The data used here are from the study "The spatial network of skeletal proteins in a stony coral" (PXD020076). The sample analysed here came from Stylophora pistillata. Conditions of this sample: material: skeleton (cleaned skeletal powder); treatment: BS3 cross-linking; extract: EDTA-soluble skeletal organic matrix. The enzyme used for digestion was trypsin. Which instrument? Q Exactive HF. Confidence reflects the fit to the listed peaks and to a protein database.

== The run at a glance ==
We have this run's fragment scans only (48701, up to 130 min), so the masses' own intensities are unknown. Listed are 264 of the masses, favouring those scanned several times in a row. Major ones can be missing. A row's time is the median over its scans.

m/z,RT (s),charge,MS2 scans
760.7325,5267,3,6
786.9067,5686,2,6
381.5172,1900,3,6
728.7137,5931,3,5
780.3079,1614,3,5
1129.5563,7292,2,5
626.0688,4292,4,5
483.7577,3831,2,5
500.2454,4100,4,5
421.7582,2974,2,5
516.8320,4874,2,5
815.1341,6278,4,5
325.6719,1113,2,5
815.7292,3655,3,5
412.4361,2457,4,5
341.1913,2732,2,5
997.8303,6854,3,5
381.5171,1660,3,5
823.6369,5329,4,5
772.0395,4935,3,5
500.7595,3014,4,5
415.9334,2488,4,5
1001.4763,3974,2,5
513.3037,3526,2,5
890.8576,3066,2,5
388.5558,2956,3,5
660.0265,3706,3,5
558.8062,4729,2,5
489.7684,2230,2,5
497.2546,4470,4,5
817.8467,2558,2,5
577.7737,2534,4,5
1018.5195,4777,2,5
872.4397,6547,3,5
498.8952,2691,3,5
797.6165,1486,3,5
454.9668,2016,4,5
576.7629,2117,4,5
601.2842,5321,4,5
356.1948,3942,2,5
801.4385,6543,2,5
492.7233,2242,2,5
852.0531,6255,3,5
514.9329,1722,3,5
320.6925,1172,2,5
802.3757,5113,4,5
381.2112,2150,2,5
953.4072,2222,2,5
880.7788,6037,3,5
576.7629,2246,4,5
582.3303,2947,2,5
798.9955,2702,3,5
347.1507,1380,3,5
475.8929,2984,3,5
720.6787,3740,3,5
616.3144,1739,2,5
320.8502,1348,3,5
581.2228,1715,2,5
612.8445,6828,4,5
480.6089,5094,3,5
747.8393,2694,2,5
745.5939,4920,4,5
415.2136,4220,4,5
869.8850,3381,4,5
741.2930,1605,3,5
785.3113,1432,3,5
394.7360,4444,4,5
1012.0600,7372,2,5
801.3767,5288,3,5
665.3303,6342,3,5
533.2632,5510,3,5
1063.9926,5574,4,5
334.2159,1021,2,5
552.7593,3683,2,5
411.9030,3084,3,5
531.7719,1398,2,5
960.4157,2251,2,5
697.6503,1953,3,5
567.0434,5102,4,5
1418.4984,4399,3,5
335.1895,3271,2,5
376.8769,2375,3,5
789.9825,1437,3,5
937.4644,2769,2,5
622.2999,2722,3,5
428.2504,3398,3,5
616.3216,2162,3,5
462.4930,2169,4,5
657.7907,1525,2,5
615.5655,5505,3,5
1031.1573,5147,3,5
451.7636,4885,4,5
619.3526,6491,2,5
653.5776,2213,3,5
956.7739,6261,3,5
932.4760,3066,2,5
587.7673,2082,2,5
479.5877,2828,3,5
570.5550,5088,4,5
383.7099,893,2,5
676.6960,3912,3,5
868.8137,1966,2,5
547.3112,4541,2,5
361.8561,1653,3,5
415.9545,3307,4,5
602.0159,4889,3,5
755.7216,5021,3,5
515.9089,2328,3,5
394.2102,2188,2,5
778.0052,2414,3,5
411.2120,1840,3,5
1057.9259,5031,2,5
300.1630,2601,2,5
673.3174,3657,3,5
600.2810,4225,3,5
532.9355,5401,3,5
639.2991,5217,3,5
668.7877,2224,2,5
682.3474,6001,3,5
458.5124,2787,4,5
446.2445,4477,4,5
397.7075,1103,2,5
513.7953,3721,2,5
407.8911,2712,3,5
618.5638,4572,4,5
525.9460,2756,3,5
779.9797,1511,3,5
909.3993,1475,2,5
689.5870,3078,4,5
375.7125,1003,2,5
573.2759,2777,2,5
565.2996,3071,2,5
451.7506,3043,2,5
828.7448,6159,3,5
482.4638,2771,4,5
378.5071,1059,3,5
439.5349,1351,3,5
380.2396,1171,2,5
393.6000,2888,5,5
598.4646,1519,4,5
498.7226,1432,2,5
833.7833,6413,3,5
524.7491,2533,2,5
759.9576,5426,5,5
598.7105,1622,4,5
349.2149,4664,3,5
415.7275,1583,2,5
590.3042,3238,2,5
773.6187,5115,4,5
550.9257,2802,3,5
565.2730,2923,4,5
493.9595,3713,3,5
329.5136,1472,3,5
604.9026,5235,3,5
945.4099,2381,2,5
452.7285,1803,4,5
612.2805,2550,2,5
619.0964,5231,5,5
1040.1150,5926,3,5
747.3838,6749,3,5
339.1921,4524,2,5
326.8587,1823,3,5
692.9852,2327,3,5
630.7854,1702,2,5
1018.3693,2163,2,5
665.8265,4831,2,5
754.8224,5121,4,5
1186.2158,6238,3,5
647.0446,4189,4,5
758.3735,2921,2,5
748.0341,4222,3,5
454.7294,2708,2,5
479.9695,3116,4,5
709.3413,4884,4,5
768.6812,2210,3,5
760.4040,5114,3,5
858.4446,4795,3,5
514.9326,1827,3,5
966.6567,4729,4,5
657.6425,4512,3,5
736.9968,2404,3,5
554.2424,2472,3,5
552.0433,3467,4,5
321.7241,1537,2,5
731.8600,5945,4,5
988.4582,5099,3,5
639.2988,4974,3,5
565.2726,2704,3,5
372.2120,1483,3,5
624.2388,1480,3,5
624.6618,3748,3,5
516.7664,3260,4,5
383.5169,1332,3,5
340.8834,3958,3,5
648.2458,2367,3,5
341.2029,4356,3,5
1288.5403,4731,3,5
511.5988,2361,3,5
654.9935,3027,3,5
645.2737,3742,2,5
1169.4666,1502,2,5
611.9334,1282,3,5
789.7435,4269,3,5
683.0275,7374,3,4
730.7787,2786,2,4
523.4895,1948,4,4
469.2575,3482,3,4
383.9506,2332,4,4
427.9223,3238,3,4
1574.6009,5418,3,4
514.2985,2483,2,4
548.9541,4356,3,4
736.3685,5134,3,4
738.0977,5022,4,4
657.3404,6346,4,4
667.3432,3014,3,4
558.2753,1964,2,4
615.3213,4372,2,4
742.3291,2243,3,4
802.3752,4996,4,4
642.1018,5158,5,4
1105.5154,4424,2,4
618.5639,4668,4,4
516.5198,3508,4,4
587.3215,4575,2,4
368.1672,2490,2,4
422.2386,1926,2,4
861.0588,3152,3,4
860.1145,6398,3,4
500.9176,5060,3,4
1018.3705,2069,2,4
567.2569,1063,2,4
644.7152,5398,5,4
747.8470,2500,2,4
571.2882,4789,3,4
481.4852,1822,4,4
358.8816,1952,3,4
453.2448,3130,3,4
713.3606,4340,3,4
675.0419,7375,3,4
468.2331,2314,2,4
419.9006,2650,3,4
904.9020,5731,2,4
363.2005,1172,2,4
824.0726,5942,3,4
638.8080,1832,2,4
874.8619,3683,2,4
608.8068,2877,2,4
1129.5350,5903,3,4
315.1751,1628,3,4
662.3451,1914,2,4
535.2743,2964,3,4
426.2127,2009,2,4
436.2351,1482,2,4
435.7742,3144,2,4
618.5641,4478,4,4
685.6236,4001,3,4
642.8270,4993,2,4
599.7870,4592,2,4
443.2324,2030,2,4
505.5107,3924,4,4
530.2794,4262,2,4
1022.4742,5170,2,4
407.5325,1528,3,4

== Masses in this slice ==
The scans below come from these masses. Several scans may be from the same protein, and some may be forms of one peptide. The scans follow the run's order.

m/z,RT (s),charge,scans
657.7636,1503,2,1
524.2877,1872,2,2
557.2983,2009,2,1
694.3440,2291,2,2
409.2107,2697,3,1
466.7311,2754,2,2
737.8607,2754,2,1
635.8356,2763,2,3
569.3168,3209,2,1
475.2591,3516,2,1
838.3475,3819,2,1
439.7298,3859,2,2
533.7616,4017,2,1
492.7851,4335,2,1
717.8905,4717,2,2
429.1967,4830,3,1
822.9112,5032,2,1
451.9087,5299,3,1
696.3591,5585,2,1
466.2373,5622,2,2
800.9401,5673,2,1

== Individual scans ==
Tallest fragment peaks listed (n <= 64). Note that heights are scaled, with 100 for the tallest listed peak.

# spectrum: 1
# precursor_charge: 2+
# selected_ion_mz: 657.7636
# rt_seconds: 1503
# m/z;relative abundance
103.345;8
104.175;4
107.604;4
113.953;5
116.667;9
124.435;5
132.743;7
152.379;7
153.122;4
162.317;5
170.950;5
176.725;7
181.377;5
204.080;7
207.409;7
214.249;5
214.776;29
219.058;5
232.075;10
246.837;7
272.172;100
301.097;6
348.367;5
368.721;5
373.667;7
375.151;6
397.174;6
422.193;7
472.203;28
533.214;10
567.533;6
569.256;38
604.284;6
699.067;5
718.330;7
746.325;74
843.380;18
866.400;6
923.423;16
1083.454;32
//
Candidate peptides:
- AC[Carbamidomethyl]C[Carbamidomethyl]GSTQYDPR (confidence 0.90)
Peak identities: {"a2": 204.080, "b2": 232.075, "y2": 272.172, "y7": 866.400, "y8": 923.423, "y9": 1083.454}

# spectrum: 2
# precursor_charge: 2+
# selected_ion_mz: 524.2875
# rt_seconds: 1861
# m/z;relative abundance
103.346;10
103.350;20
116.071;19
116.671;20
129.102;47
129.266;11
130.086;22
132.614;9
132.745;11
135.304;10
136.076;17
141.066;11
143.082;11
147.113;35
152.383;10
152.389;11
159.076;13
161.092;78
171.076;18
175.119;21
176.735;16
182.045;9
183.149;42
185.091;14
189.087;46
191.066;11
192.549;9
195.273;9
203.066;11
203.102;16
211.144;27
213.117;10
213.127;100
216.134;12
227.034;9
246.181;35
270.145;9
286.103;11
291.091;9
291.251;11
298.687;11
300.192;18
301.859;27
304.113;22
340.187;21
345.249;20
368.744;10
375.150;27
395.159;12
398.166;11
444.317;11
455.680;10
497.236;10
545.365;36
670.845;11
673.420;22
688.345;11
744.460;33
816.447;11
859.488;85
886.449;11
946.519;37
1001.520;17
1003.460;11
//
Candidate peptides:
- TSN[Deamidated]AQTVVVK (confidence 0.99)
Peak identities: {"y1-18": 129.102, "y1-17": 130.086, "y1": 147.113, "a2": 161.092, "b2-18": 171.076, "b2": 189.087, "internal SN[Deamidated]": 203.066, "y2": 246.181, "b3-18": 286.103, "internal TVV": 300.192, "b3": 304.113, "y3": 345.249, "b4": 375.150, "y4": 444.317, "y5": 545.365, "y6": 673.420, "y7": 744.460, "y8": 859.488, "y9": 946.519}

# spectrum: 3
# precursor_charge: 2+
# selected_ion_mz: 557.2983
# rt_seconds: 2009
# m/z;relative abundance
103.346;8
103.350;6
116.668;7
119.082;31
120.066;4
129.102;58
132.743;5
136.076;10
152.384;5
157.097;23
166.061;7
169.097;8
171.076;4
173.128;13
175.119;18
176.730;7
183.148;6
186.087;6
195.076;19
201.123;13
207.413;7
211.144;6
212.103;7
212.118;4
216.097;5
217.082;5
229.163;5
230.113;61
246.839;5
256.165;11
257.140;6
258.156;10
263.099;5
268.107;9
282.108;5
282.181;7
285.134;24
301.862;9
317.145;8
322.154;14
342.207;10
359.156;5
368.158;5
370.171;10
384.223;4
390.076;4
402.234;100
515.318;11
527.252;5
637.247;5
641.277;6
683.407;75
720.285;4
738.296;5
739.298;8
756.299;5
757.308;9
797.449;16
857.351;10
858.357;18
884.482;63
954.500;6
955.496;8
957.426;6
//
Candidate peptides:
- TQSNPALPSAK (confidence 0.99)
Peak identities: {"y1-18": 129.102, "internal PA": 169.097, "internal LP-28": 183.148, "y2-17": 201.123, "internal LP": 211.144, "b2-18": 212.103, "internal QS": 216.097, "b2": 230.113, "internal PAL": 282.181, "b3": 317.145, "y7^2": 342.207, "internal SNPA": 370.171, "y4-18": 384.223, "y4": 402.234, "y5": 515.318, "y7": 683.407, "y8": 797.449, "y9": 884.482}

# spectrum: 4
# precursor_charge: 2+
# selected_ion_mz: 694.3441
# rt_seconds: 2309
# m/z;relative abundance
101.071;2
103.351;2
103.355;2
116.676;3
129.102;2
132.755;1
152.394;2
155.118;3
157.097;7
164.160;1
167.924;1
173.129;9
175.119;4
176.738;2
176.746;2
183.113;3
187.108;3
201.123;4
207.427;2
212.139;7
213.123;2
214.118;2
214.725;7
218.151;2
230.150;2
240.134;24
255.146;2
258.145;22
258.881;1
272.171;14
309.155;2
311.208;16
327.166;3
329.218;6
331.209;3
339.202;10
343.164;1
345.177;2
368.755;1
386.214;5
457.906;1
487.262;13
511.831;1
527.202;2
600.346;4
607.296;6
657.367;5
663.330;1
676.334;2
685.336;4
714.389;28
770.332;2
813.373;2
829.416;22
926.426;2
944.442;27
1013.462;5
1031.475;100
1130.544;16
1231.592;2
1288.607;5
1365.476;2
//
Candidate peptides:
- VGTVSDN[Deamidated]GGITNPR (confidence 0.99)
Peak identities: {"a2": 129.102, "b2": 157.097, "internal TV-28": 173.129, "y1": 175.119, "internal TV-18": 183.113, "internal VS": 187.108, "internal TV": 201.123, "a3": 230.150, "b3-18": 240.134, "y2-17": 255.146, "b3": 258.145, "y2": 272.171, "b4-18": 339.202, "internal N[Deamidated]GGI": 343.164, "internal GTVS": 345.177, "y3": 386.214, "y4": 487.262, "y5": 600.346, "y12-18^2": 607.296, "y6": 657.367, "precursor-18^2": 685.336, "y7": 714.389, "b9-18": 770.332, "y8": 829.416, "y9-18": 926.426, "y9": 944.442, "y10-18": 1013.462, "y10": 1031.475, "y11": 1130.544, "y12": 1231.592, "y13": 1288.607}

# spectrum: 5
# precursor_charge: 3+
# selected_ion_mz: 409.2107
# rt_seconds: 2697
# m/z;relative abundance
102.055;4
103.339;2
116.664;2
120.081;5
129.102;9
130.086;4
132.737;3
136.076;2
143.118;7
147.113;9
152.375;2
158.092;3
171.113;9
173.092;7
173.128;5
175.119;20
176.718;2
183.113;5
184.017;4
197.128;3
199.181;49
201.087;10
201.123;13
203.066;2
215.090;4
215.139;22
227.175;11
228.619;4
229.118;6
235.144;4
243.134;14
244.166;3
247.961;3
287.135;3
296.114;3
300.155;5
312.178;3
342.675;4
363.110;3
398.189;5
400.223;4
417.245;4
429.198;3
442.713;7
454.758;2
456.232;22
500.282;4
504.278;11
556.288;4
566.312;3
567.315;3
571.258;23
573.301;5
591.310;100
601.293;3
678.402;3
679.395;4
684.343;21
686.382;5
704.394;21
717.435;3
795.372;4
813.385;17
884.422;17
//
Candidate peptides:
- IEVAELN[Deamidated]GSHR (confidence 0.99)
Peak identities: {"immonium E": 102.055, "y1-17": 158.092, "y1": 175.119, "a2": 215.139, "y4^2": 228.619, "b2": 243.134, "internal EVA": 300.155, "y2": 312.178, "y6^2": 342.675, "y7-18^2": 398.189, "internal EVAE": 429.198, "y8^2": 442.713, "y4": 456.232, "y5": 571.258, "y6": 684.343, "y7-18": 795.372, "y7": 813.385, "y8": 884.422}

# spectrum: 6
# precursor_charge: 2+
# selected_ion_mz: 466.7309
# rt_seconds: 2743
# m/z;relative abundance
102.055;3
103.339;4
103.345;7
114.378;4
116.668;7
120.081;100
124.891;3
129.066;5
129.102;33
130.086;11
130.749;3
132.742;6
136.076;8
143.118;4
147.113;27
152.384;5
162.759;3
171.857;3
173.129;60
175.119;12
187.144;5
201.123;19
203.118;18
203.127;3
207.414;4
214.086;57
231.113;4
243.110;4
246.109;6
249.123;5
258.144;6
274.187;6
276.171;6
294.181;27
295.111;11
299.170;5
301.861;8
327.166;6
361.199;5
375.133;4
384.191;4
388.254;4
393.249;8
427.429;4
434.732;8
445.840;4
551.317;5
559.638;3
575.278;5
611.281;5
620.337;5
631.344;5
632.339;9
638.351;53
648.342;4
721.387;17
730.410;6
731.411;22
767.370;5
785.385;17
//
Candidate peptides:
- FM[Oxidation]SGTVFK (confidence 0.95)
Peak identities: {"immonium F": 120.081, "y1-18": 129.102, "y1-17": 130.086, "y1": 147.113, "b2-64": 231.113, "internal SGT": 246.109, "internal GTV": 258.144, "y2-18": 276.171, "y2": 294.181, "b2": 295.111, "y7-18^2": 384.191, "y3": 393.249, "precursor-64^2": 434.732, "y5": 551.317, "b6-64": 575.278, "y6-18": 620.337, "y6": 638.351, "y7-64": 721.387, "y7-18": 767.370, "y7": 785.385}

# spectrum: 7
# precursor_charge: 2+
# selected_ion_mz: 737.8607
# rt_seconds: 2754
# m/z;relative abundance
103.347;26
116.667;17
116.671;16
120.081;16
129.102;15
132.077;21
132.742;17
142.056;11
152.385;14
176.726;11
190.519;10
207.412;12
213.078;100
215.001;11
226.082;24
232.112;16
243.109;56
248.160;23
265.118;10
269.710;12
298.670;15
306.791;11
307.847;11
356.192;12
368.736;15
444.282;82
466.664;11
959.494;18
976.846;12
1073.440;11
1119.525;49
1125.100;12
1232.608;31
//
Candidate peptides:
- NQIC[Carbamidomethyl]C[Carbamidomethyl]NLQPVTK (confidence 0.90)
Peak identities: {"y1-18": 129.102, "b2-17": 226.082, "b2": 243.109, "y2": 248.160, "b3": 356.192, "y4": 444.282, "y8": 959.494, "y9": 1119.525, "y10": 1232.608}

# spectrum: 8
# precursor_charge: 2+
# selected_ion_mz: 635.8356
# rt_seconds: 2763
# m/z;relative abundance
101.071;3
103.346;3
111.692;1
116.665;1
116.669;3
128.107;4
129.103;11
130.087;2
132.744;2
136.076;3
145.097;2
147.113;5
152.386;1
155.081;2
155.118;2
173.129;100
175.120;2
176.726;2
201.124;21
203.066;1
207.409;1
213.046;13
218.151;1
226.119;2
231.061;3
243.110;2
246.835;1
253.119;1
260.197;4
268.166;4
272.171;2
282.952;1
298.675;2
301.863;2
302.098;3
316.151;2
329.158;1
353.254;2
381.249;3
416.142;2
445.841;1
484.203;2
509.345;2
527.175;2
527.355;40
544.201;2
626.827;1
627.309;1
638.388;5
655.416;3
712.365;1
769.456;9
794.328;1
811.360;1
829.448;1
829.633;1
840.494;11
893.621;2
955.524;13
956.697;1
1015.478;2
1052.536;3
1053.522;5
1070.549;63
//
Candidate peptides: not identified

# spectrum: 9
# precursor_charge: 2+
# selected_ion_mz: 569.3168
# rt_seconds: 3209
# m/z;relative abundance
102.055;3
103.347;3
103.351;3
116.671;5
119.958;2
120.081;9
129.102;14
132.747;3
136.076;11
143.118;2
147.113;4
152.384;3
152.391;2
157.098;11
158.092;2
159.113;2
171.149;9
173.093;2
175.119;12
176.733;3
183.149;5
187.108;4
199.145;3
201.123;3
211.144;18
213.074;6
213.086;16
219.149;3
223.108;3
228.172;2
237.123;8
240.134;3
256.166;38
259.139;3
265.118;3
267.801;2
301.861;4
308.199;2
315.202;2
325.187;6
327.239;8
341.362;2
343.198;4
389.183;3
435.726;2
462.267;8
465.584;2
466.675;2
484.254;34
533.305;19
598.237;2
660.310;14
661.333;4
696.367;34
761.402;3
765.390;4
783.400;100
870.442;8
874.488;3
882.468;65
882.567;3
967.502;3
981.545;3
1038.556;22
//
Candidate peptides:
- VGVVSYASVTR (confidence 0.99)
Peak identities: {"a2": 129.102, "immonium Y": 136.076, "b2": 157.098, "y1-17": 158.092, "internal VS-28": 159.113, "internal VV-28": 171.149, "y1": 175.119, "internal VS": 187.108, "internal VV": 199.145, "internal VT": 201.123, "a3": 228.172, "b3": 256.166, "y2-17": 259.139, "internal GVVS": 343.198, "y4": 462.267, "y5": 533.305, "y6": 696.367, "y7-18": 765.390, "y7": 783.400, "y8": 882.468, "y9": 981.545, "y10": 1038.556}

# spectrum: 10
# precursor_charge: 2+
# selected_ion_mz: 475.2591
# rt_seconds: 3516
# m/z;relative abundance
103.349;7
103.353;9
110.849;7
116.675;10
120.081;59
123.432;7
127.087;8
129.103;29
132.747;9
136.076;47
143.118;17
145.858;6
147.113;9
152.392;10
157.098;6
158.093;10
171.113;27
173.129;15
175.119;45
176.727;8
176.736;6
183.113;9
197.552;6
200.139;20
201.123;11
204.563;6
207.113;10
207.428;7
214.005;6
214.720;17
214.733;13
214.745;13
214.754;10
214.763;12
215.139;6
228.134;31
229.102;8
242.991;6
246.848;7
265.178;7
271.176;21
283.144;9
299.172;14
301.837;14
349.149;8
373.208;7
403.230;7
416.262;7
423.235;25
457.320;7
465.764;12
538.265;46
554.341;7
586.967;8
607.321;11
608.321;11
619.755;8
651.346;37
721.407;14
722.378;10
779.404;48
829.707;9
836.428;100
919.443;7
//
Candidate peptides:
- LGGAIDFTR (confidence 0.99)
Peak identities: {"immonium F": 120.081, "a2": 143.118, "y1-17": 158.093, "b2": 171.113, "y1": 175.119, "a3": 200.139, "b3": 228.134, "a4": 271.176, "b4": 299.172, "y3": 423.235, "y4": 538.265, "y5": 651.346, "y6": 722.378, "y7": 779.404, "y8": 836.428}

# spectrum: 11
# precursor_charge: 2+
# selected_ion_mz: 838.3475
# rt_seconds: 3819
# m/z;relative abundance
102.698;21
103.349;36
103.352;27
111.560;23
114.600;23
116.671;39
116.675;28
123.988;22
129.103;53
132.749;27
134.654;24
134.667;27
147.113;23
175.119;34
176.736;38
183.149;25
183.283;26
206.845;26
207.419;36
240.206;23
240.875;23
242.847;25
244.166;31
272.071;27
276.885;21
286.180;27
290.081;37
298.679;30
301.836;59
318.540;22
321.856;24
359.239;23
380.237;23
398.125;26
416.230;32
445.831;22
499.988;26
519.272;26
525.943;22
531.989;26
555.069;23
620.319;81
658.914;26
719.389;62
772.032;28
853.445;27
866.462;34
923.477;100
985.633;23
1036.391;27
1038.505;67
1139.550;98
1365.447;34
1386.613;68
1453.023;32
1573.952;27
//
Candidate peptides:
- EC[Carbamidomethyl]SC[Carbamidomethyl]TDGFVTC[Carbamidomethyl]AIR (confidence 0.99)
Peak identities: {"y1": 175.119, "b2-18": 272.071, "b2": 290.081, "y3": 359.239, "y4": 519.272, "y5": 620.319, "y6": 719.389, "y7": 866.462, "y8": 923.477, "y9": 1038.505, "y10": 1139.550, "y12": 1386.613}

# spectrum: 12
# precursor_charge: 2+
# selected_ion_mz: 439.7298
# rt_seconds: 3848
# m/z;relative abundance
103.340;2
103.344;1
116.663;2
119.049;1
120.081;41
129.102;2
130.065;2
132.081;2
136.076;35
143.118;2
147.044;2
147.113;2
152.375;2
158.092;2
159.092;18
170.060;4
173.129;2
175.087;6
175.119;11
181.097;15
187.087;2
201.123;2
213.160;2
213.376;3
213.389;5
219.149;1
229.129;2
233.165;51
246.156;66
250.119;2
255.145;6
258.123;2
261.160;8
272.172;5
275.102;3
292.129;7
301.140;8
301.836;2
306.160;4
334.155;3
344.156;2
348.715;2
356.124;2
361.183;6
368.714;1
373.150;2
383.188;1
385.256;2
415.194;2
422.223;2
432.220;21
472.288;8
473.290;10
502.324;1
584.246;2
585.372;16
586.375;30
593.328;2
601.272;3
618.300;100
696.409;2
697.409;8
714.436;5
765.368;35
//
Candidate peptides:
- IFWADAR (confidence 0.95)
Peak identities: {"immonium F": 120.081, "y1-17": 158.092, "immonium W": 159.092, "y1": 175.119, "y2-17": 229.129, "a2": 233.165, "y2": 246.156, "internal WA": 258.123, "b2": 261.160, "y5-17^2": 301.140, "internal FW-28": 306.160, "internal FW": 334.155, "y3-17": 344.156, "y3": 361.183, "internal WAD": 373.150, "y6^2": 383.188, "y4-17": 415.194, "y4": 432.220, "y5-17": 601.272, "y5": 618.300, "y6": 765.368}

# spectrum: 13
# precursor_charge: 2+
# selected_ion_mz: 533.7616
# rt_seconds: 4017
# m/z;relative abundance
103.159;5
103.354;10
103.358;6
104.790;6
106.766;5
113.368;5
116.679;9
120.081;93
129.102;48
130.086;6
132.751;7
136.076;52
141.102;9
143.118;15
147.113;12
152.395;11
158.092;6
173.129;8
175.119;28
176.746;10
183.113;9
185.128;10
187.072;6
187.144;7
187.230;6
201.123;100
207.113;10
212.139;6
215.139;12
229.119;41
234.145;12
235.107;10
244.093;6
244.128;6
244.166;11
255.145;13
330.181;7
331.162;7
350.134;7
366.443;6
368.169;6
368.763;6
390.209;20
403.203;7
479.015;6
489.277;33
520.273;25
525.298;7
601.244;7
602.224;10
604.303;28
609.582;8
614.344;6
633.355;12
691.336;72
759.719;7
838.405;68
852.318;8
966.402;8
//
Candidate peptides:
- DLFSDVGGTR (confidence 0.99)
Peak identities: {"immonium F": 120.081, "y1-17": 158.092, "y1": 175.119, "a2": 201.123, "internal FS-28": 207.113, "b2": 229.119, "internal FS": 235.107, "internal FSD": 350.134, "y4": 390.209, "y5": 489.277, "y6": 604.303, "y7": 691.336, "y8": 838.405}

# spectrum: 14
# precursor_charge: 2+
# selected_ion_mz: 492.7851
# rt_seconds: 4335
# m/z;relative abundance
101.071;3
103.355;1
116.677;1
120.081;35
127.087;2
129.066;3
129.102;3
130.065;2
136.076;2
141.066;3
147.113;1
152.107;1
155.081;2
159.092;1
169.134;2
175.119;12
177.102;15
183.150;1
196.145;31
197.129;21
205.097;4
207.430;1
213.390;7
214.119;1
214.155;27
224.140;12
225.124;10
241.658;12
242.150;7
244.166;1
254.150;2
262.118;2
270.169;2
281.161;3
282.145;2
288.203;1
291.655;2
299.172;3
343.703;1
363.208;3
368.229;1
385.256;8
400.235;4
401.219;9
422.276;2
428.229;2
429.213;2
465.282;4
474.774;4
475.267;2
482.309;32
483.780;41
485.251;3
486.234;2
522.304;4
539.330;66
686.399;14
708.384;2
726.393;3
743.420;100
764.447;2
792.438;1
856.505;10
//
Candidate peptides:
- QLGFGPPIR (confidence 0.99)
Peak identities: {"a1": 101.071, "immonium F": 120.081, "internal GP-28": 127.087, "internal GP": 155.081, "y1": 175.119, "internal GF-28": 177.102, "internal GF": 205.097, "a2": 214.155, "b2-18": 224.140, "b2-17": 225.124, "y4^2": 241.658, "b2": 242.150, "internal GFG": 262.118, "y5^2": 270.169, "b3-18": 281.161, "b3-17": 282.145, "y2": 288.203, "b3": 299.172, "y6^2": 343.703, "y3-17": 368.229, "y3": 385.256, "b4-18": 428.229, "b4-17": 429.213, "y4-17": 465.282, "y4": 482.309, "precursor-18^2": 483.780, "b5-18": 485.251, "b5-17": 486.234, "y5-17": 522.304, "y5": 539.330, "y6": 686.399, "y7-17": 726.393, "y7": 743.420, "b8-18": 792.438, "y8": 856.505}

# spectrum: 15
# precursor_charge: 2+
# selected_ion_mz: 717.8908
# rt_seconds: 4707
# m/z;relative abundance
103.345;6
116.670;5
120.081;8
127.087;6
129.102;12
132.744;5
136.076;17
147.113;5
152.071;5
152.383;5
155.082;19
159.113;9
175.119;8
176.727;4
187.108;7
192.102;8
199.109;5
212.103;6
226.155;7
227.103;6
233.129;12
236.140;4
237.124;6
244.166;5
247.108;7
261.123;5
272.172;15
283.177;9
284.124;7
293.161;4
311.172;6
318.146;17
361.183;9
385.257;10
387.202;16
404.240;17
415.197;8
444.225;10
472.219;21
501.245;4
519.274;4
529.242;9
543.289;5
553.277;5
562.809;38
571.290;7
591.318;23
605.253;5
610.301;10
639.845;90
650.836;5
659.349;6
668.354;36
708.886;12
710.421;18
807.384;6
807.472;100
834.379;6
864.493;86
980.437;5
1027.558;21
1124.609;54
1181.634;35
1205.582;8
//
Candidate peptides:
- VGPGPYGPPVELPR (confidence 0.99)
Peak identities: {"internal GP-28": 127.087, "a2": 129.102, "immonium Y": 136.076, "internal GP": 155.082, "y1": 175.119, "internal GPG": 212.103, "a3": 226.155, "internal PY-28": 233.129, "b3-18": 236.140, "internal PY": 261.123, "y2": 272.172, "a4": 283.177, "b4-18": 293.161, "b4": 311.172, "internal GPY": 318.146, "y3": 385.257, "y7^2": 404.240, "internal PGPY": 415.197, "internal PGPYG": 472.219, "a6": 543.289, "b6-18": 553.277, "y10^2": 562.809, "b6": 571.290, "y11^2": 591.318, "b7-18": 610.301, "y12^2": 639.845, "y13-18^2": 659.349, "y13^2": 668.354, "precursor-18^2": 708.886, "y6": 710.421, "y7": 807.472, "y8": 864.493, "y9": 1027.558, "y10": 1124.609, "y11": 1181.634}

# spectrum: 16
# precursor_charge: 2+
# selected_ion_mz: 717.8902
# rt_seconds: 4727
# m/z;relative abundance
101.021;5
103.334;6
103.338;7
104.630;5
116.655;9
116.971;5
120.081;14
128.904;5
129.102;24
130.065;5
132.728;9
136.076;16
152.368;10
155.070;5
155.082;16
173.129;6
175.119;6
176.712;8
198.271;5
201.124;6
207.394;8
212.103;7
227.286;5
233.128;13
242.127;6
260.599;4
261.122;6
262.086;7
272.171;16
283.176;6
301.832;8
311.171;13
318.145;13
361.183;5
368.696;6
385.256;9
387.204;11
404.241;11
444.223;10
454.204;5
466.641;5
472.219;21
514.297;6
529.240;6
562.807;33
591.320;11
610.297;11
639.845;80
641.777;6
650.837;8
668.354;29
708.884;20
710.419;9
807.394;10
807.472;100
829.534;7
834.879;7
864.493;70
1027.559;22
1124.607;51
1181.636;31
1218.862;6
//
Same precursor as scan 15 and at about the same time. The peaks in common include that scan's y8, y9, y10, y10^2, y11, y11^2, y12^2 and y13^2.
Candidate peptides:
- VGPGPYGPPVELPR (confidence 0.99)
Peak identities: {"a2": 129.102, "immonium Y": 136.076, "internal GP": 155.082, "y1": 175.119, "internal GPG": 212.103, "internal PY-28": 233.128, "internal PY": 261.122, "y2": 272.171, "a4": 283.176, "b4": 311.171, "internal GPY": 318.145, "y3": 385.256, "y7^2": 404.241, "internal PGPYG": 472.219, "y4": 514.297, "y10^2": 562.807, "y11^2": 591.320, "b7-18": 610.297, "y12^2": 639.845, "y13^2": 668.354, "precursor-18^2": 708.884, "y6": 710.419, "y7": 807.472, "y8": 864.493, "y9": 1027.559, "y10": 1124.607, "y11": 1181.636}

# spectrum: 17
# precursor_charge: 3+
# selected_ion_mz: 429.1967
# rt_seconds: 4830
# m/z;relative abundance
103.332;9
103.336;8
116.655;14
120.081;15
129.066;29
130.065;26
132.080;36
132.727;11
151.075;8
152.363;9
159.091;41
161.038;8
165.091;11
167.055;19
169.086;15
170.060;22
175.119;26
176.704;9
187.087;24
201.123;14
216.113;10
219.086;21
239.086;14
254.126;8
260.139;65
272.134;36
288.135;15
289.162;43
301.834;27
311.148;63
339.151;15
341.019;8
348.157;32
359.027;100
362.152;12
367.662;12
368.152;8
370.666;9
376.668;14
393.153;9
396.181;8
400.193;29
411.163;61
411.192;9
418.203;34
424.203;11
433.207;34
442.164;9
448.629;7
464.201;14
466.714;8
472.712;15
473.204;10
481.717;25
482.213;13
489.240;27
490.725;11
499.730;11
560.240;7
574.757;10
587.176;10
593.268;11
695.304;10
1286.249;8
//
Candidate peptides: unassigned

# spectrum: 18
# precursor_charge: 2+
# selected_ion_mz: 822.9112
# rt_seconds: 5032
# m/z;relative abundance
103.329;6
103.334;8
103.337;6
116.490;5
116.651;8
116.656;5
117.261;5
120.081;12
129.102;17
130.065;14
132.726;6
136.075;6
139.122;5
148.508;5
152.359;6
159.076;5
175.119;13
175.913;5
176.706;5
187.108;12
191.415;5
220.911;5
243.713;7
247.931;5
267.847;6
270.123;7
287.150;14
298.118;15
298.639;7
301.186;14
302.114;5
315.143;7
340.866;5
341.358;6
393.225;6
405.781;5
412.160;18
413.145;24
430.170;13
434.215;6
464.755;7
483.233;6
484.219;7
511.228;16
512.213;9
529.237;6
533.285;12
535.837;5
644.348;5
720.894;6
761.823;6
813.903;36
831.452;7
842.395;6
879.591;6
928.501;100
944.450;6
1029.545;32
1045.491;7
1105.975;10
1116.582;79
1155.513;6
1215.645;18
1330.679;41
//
Candidate peptides:
- QWDVSTPNALVVC[Carbamidomethyl]R (confidence 0.99)
Peak identities: {"y1": 175.119, "internal VS": 187.108, "a2": 287.150, "b2-17": 298.118, "internal WD": 302.114, "b2": 315.143, "b3-18": 412.160, "b3-17": 413.145, "b3": 430.170, "y3": 434.215, "y8^2": 464.755, "b4-18": 511.228, "b4-17": 512.213, "b4": 529.237, "y4": 533.285, "precursor-18^2": 813.903, "y7": 831.452, "y8": 928.501, "y9": 1029.545, "y10": 1116.582, "y11": 1215.645, "y12": 1330.679}

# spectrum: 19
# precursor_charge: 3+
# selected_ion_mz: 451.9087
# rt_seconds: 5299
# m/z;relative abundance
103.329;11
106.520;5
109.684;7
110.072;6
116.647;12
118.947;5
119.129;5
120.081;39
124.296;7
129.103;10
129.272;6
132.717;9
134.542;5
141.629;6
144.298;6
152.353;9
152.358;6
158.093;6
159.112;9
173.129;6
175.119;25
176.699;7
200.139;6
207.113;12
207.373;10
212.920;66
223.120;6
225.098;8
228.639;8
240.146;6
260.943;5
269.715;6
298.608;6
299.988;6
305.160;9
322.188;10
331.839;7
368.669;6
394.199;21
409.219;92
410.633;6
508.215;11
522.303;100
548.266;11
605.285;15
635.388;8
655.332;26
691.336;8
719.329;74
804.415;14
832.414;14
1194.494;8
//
Candidate peptides:
- M[Oxidation]RPFGNILSFR (confidence 0.99)
Peak identities: {"immonium F": 120.081, "y1-17": 158.093, "y1": 175.119, "b2-64": 240.146, "y2-17": 305.160, "y2": 322.188, "y3": 409.219, "y4": 522.303, "b4": 548.266, "b5": 605.285, "y5": 635.388, "b6-64": 655.332, "a6": 691.336, "b6": 719.329, "a7": 804.415, "b7": 832.414}

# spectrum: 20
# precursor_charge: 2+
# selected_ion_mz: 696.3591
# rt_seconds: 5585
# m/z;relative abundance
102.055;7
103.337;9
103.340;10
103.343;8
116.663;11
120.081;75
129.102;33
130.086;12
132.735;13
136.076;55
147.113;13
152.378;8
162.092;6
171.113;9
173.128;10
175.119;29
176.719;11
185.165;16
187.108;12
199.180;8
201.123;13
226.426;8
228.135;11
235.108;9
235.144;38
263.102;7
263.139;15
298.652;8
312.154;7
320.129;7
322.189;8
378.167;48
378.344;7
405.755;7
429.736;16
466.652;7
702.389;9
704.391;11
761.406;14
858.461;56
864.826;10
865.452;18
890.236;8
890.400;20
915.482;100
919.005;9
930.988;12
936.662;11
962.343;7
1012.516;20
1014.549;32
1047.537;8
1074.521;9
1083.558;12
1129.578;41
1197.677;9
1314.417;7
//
Candidate peptides:
- VYDVGPGPVWFR (confidence 0.99)
Peak identities: {"immonium F": 120.081, "immonium Y": 136.076, "y1": 175.119, "a2": 235.144, "b2": 263.139, "y2": 322.189, "b3": 378.167, "y7^2": 429.736, "y5": 704.391, "y6": 761.406, "y7": 858.461, "y8": 915.482, "y9": 1014.549, "y10": 1129.578}

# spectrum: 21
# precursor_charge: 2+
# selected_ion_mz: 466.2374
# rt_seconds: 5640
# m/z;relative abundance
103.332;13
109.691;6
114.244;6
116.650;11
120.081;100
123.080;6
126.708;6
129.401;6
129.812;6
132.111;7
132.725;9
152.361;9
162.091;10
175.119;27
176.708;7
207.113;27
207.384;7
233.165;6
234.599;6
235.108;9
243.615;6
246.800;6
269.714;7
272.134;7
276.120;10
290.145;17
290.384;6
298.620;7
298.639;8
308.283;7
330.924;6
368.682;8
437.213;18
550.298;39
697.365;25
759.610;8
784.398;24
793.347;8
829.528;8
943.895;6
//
Candidate peptides: not identified

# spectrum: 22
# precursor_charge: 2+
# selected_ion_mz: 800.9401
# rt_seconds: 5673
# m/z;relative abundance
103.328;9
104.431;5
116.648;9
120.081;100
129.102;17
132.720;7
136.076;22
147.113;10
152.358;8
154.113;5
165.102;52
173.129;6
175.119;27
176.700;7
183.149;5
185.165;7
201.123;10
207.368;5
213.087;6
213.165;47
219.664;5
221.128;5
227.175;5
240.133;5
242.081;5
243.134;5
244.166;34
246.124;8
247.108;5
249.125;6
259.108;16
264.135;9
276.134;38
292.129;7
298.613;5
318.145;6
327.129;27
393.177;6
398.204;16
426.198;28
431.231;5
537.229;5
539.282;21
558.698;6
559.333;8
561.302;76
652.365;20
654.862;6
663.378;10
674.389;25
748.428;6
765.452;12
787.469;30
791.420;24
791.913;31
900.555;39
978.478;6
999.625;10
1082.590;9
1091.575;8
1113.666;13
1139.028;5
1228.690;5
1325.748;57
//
Candidate peptides:
- FQPDNVIILPGYPK (confidence 0.99)
Peak identities: {"immonium F": 120.081, "y1-18": 129.102, "immonium Y": 136.076, "y1": 147.113, "internal PD": 213.087, "internal II": 227.175, "y2": 244.166, "b2-17": 259.108, "b2": 276.134, "internal PGY": 318.145, "internal PDN": 327.129, "internal PDNV": 426.198, "internal LPGY": 431.231, "internal PDNVI": 539.282, "y5": 561.302, "internal PDNVII": 652.365, "y12-17^2": 654.862, "y12^2": 663.378, "y6": 674.389, "y7": 787.469, "y8": 900.555, "y9": 999.625, "y10": 1113.666, "y11": 1228.690, "y12": 1325.748}

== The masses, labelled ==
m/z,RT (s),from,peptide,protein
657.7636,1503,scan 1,AC[Carbamidomethyl]C[Carbamidomethyl]GSTQYDPR,Ush2A
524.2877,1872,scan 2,TSN[Deamidated]AQTVVVK,LRP8
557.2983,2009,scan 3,TQSNPALPSAK,CHRDL1
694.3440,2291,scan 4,VGTVSDN[Deamidated]GGITNPR,ptprf
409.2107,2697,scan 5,IEVAELN[Deamidated]GSHR,LRP8
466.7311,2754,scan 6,FM[Oxidation]SGTVFK,DMBT1
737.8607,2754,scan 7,NQIC[Carbamidomethyl]C[Carbamidomethyl]NLQPVTK,Ush2A
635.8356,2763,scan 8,unassigned,-
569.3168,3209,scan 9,VGVVSYASVTR,Col6a4
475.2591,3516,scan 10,LGGAIDFTR,Col6a4
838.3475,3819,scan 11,EC[Carbamidomethyl]SC[Carbamidomethyl]TDGFVTC[Carbamidomethyl]AIR,CHRDL1
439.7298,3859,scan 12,IFWADAR,LRP8
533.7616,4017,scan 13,DLFSDVGGTR,Col6a4
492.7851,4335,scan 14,QLGFGPPIR,DMBT1
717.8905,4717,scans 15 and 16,VGPGPYGPPVELPR,ptprf
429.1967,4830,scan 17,unassigned,-
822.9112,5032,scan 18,QWDVSTPNALVVC[Carbamidomethyl]R,DMBT1
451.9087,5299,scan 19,M[Oxidation]RPFGNILSFR,Col6a4
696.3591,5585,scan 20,VYDVGPGPVWFR,DMBT1
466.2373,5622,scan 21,unassigned,-
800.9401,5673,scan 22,FQPDNVIILPGYPK,DMBT1

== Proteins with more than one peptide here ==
- Scans 1 and 7: 2 peptides of Usherin (Ush2A, A0A2B4S7M7). These scans cover residues 170-181 and 369-379 of its 570 residues.
- Scans 2, 5 and 12: 3 peptides of Low-density lipoprotein receptor-related protein 8 (LRP8, A0A2B4RUZ0). These scans cover residues 601-610, 684-694 and 763-769 of its 1121 residues.
- Scans 3 and 11: 2 peptides of Chordin-like protein 1 (CHRDL1, A0A2B4SJD9). These scans cover residues 89-99 and 133-146 of its 477 residues.
- Scans 4, 15 and 16: 2 peptides of Receptor-type tyrosine-protein phosphatase F (ptprf, A0A2B4RC78). These scans cover residues 396-409 and 1003-1016 of its 1284 residues.
- Scans 6, 14, 18, 20 and 22: 5 peptides of Deleted in malignant brain tumors 1 protein (DMBT1, A0A2B4S8Z0). These scans cover residues 750-757, 870-892, 1029-1040 and 1317-1330 of its 1474 residues.
- Scans 9, 10, 13 and 19: 4 peptides of Collagen alpha-4(VI) chain (Col6a4, A0A2B4RH85). These scans cover residues 1-11, 800-810, 845-853 and 1218-1227 of its 7642 residues.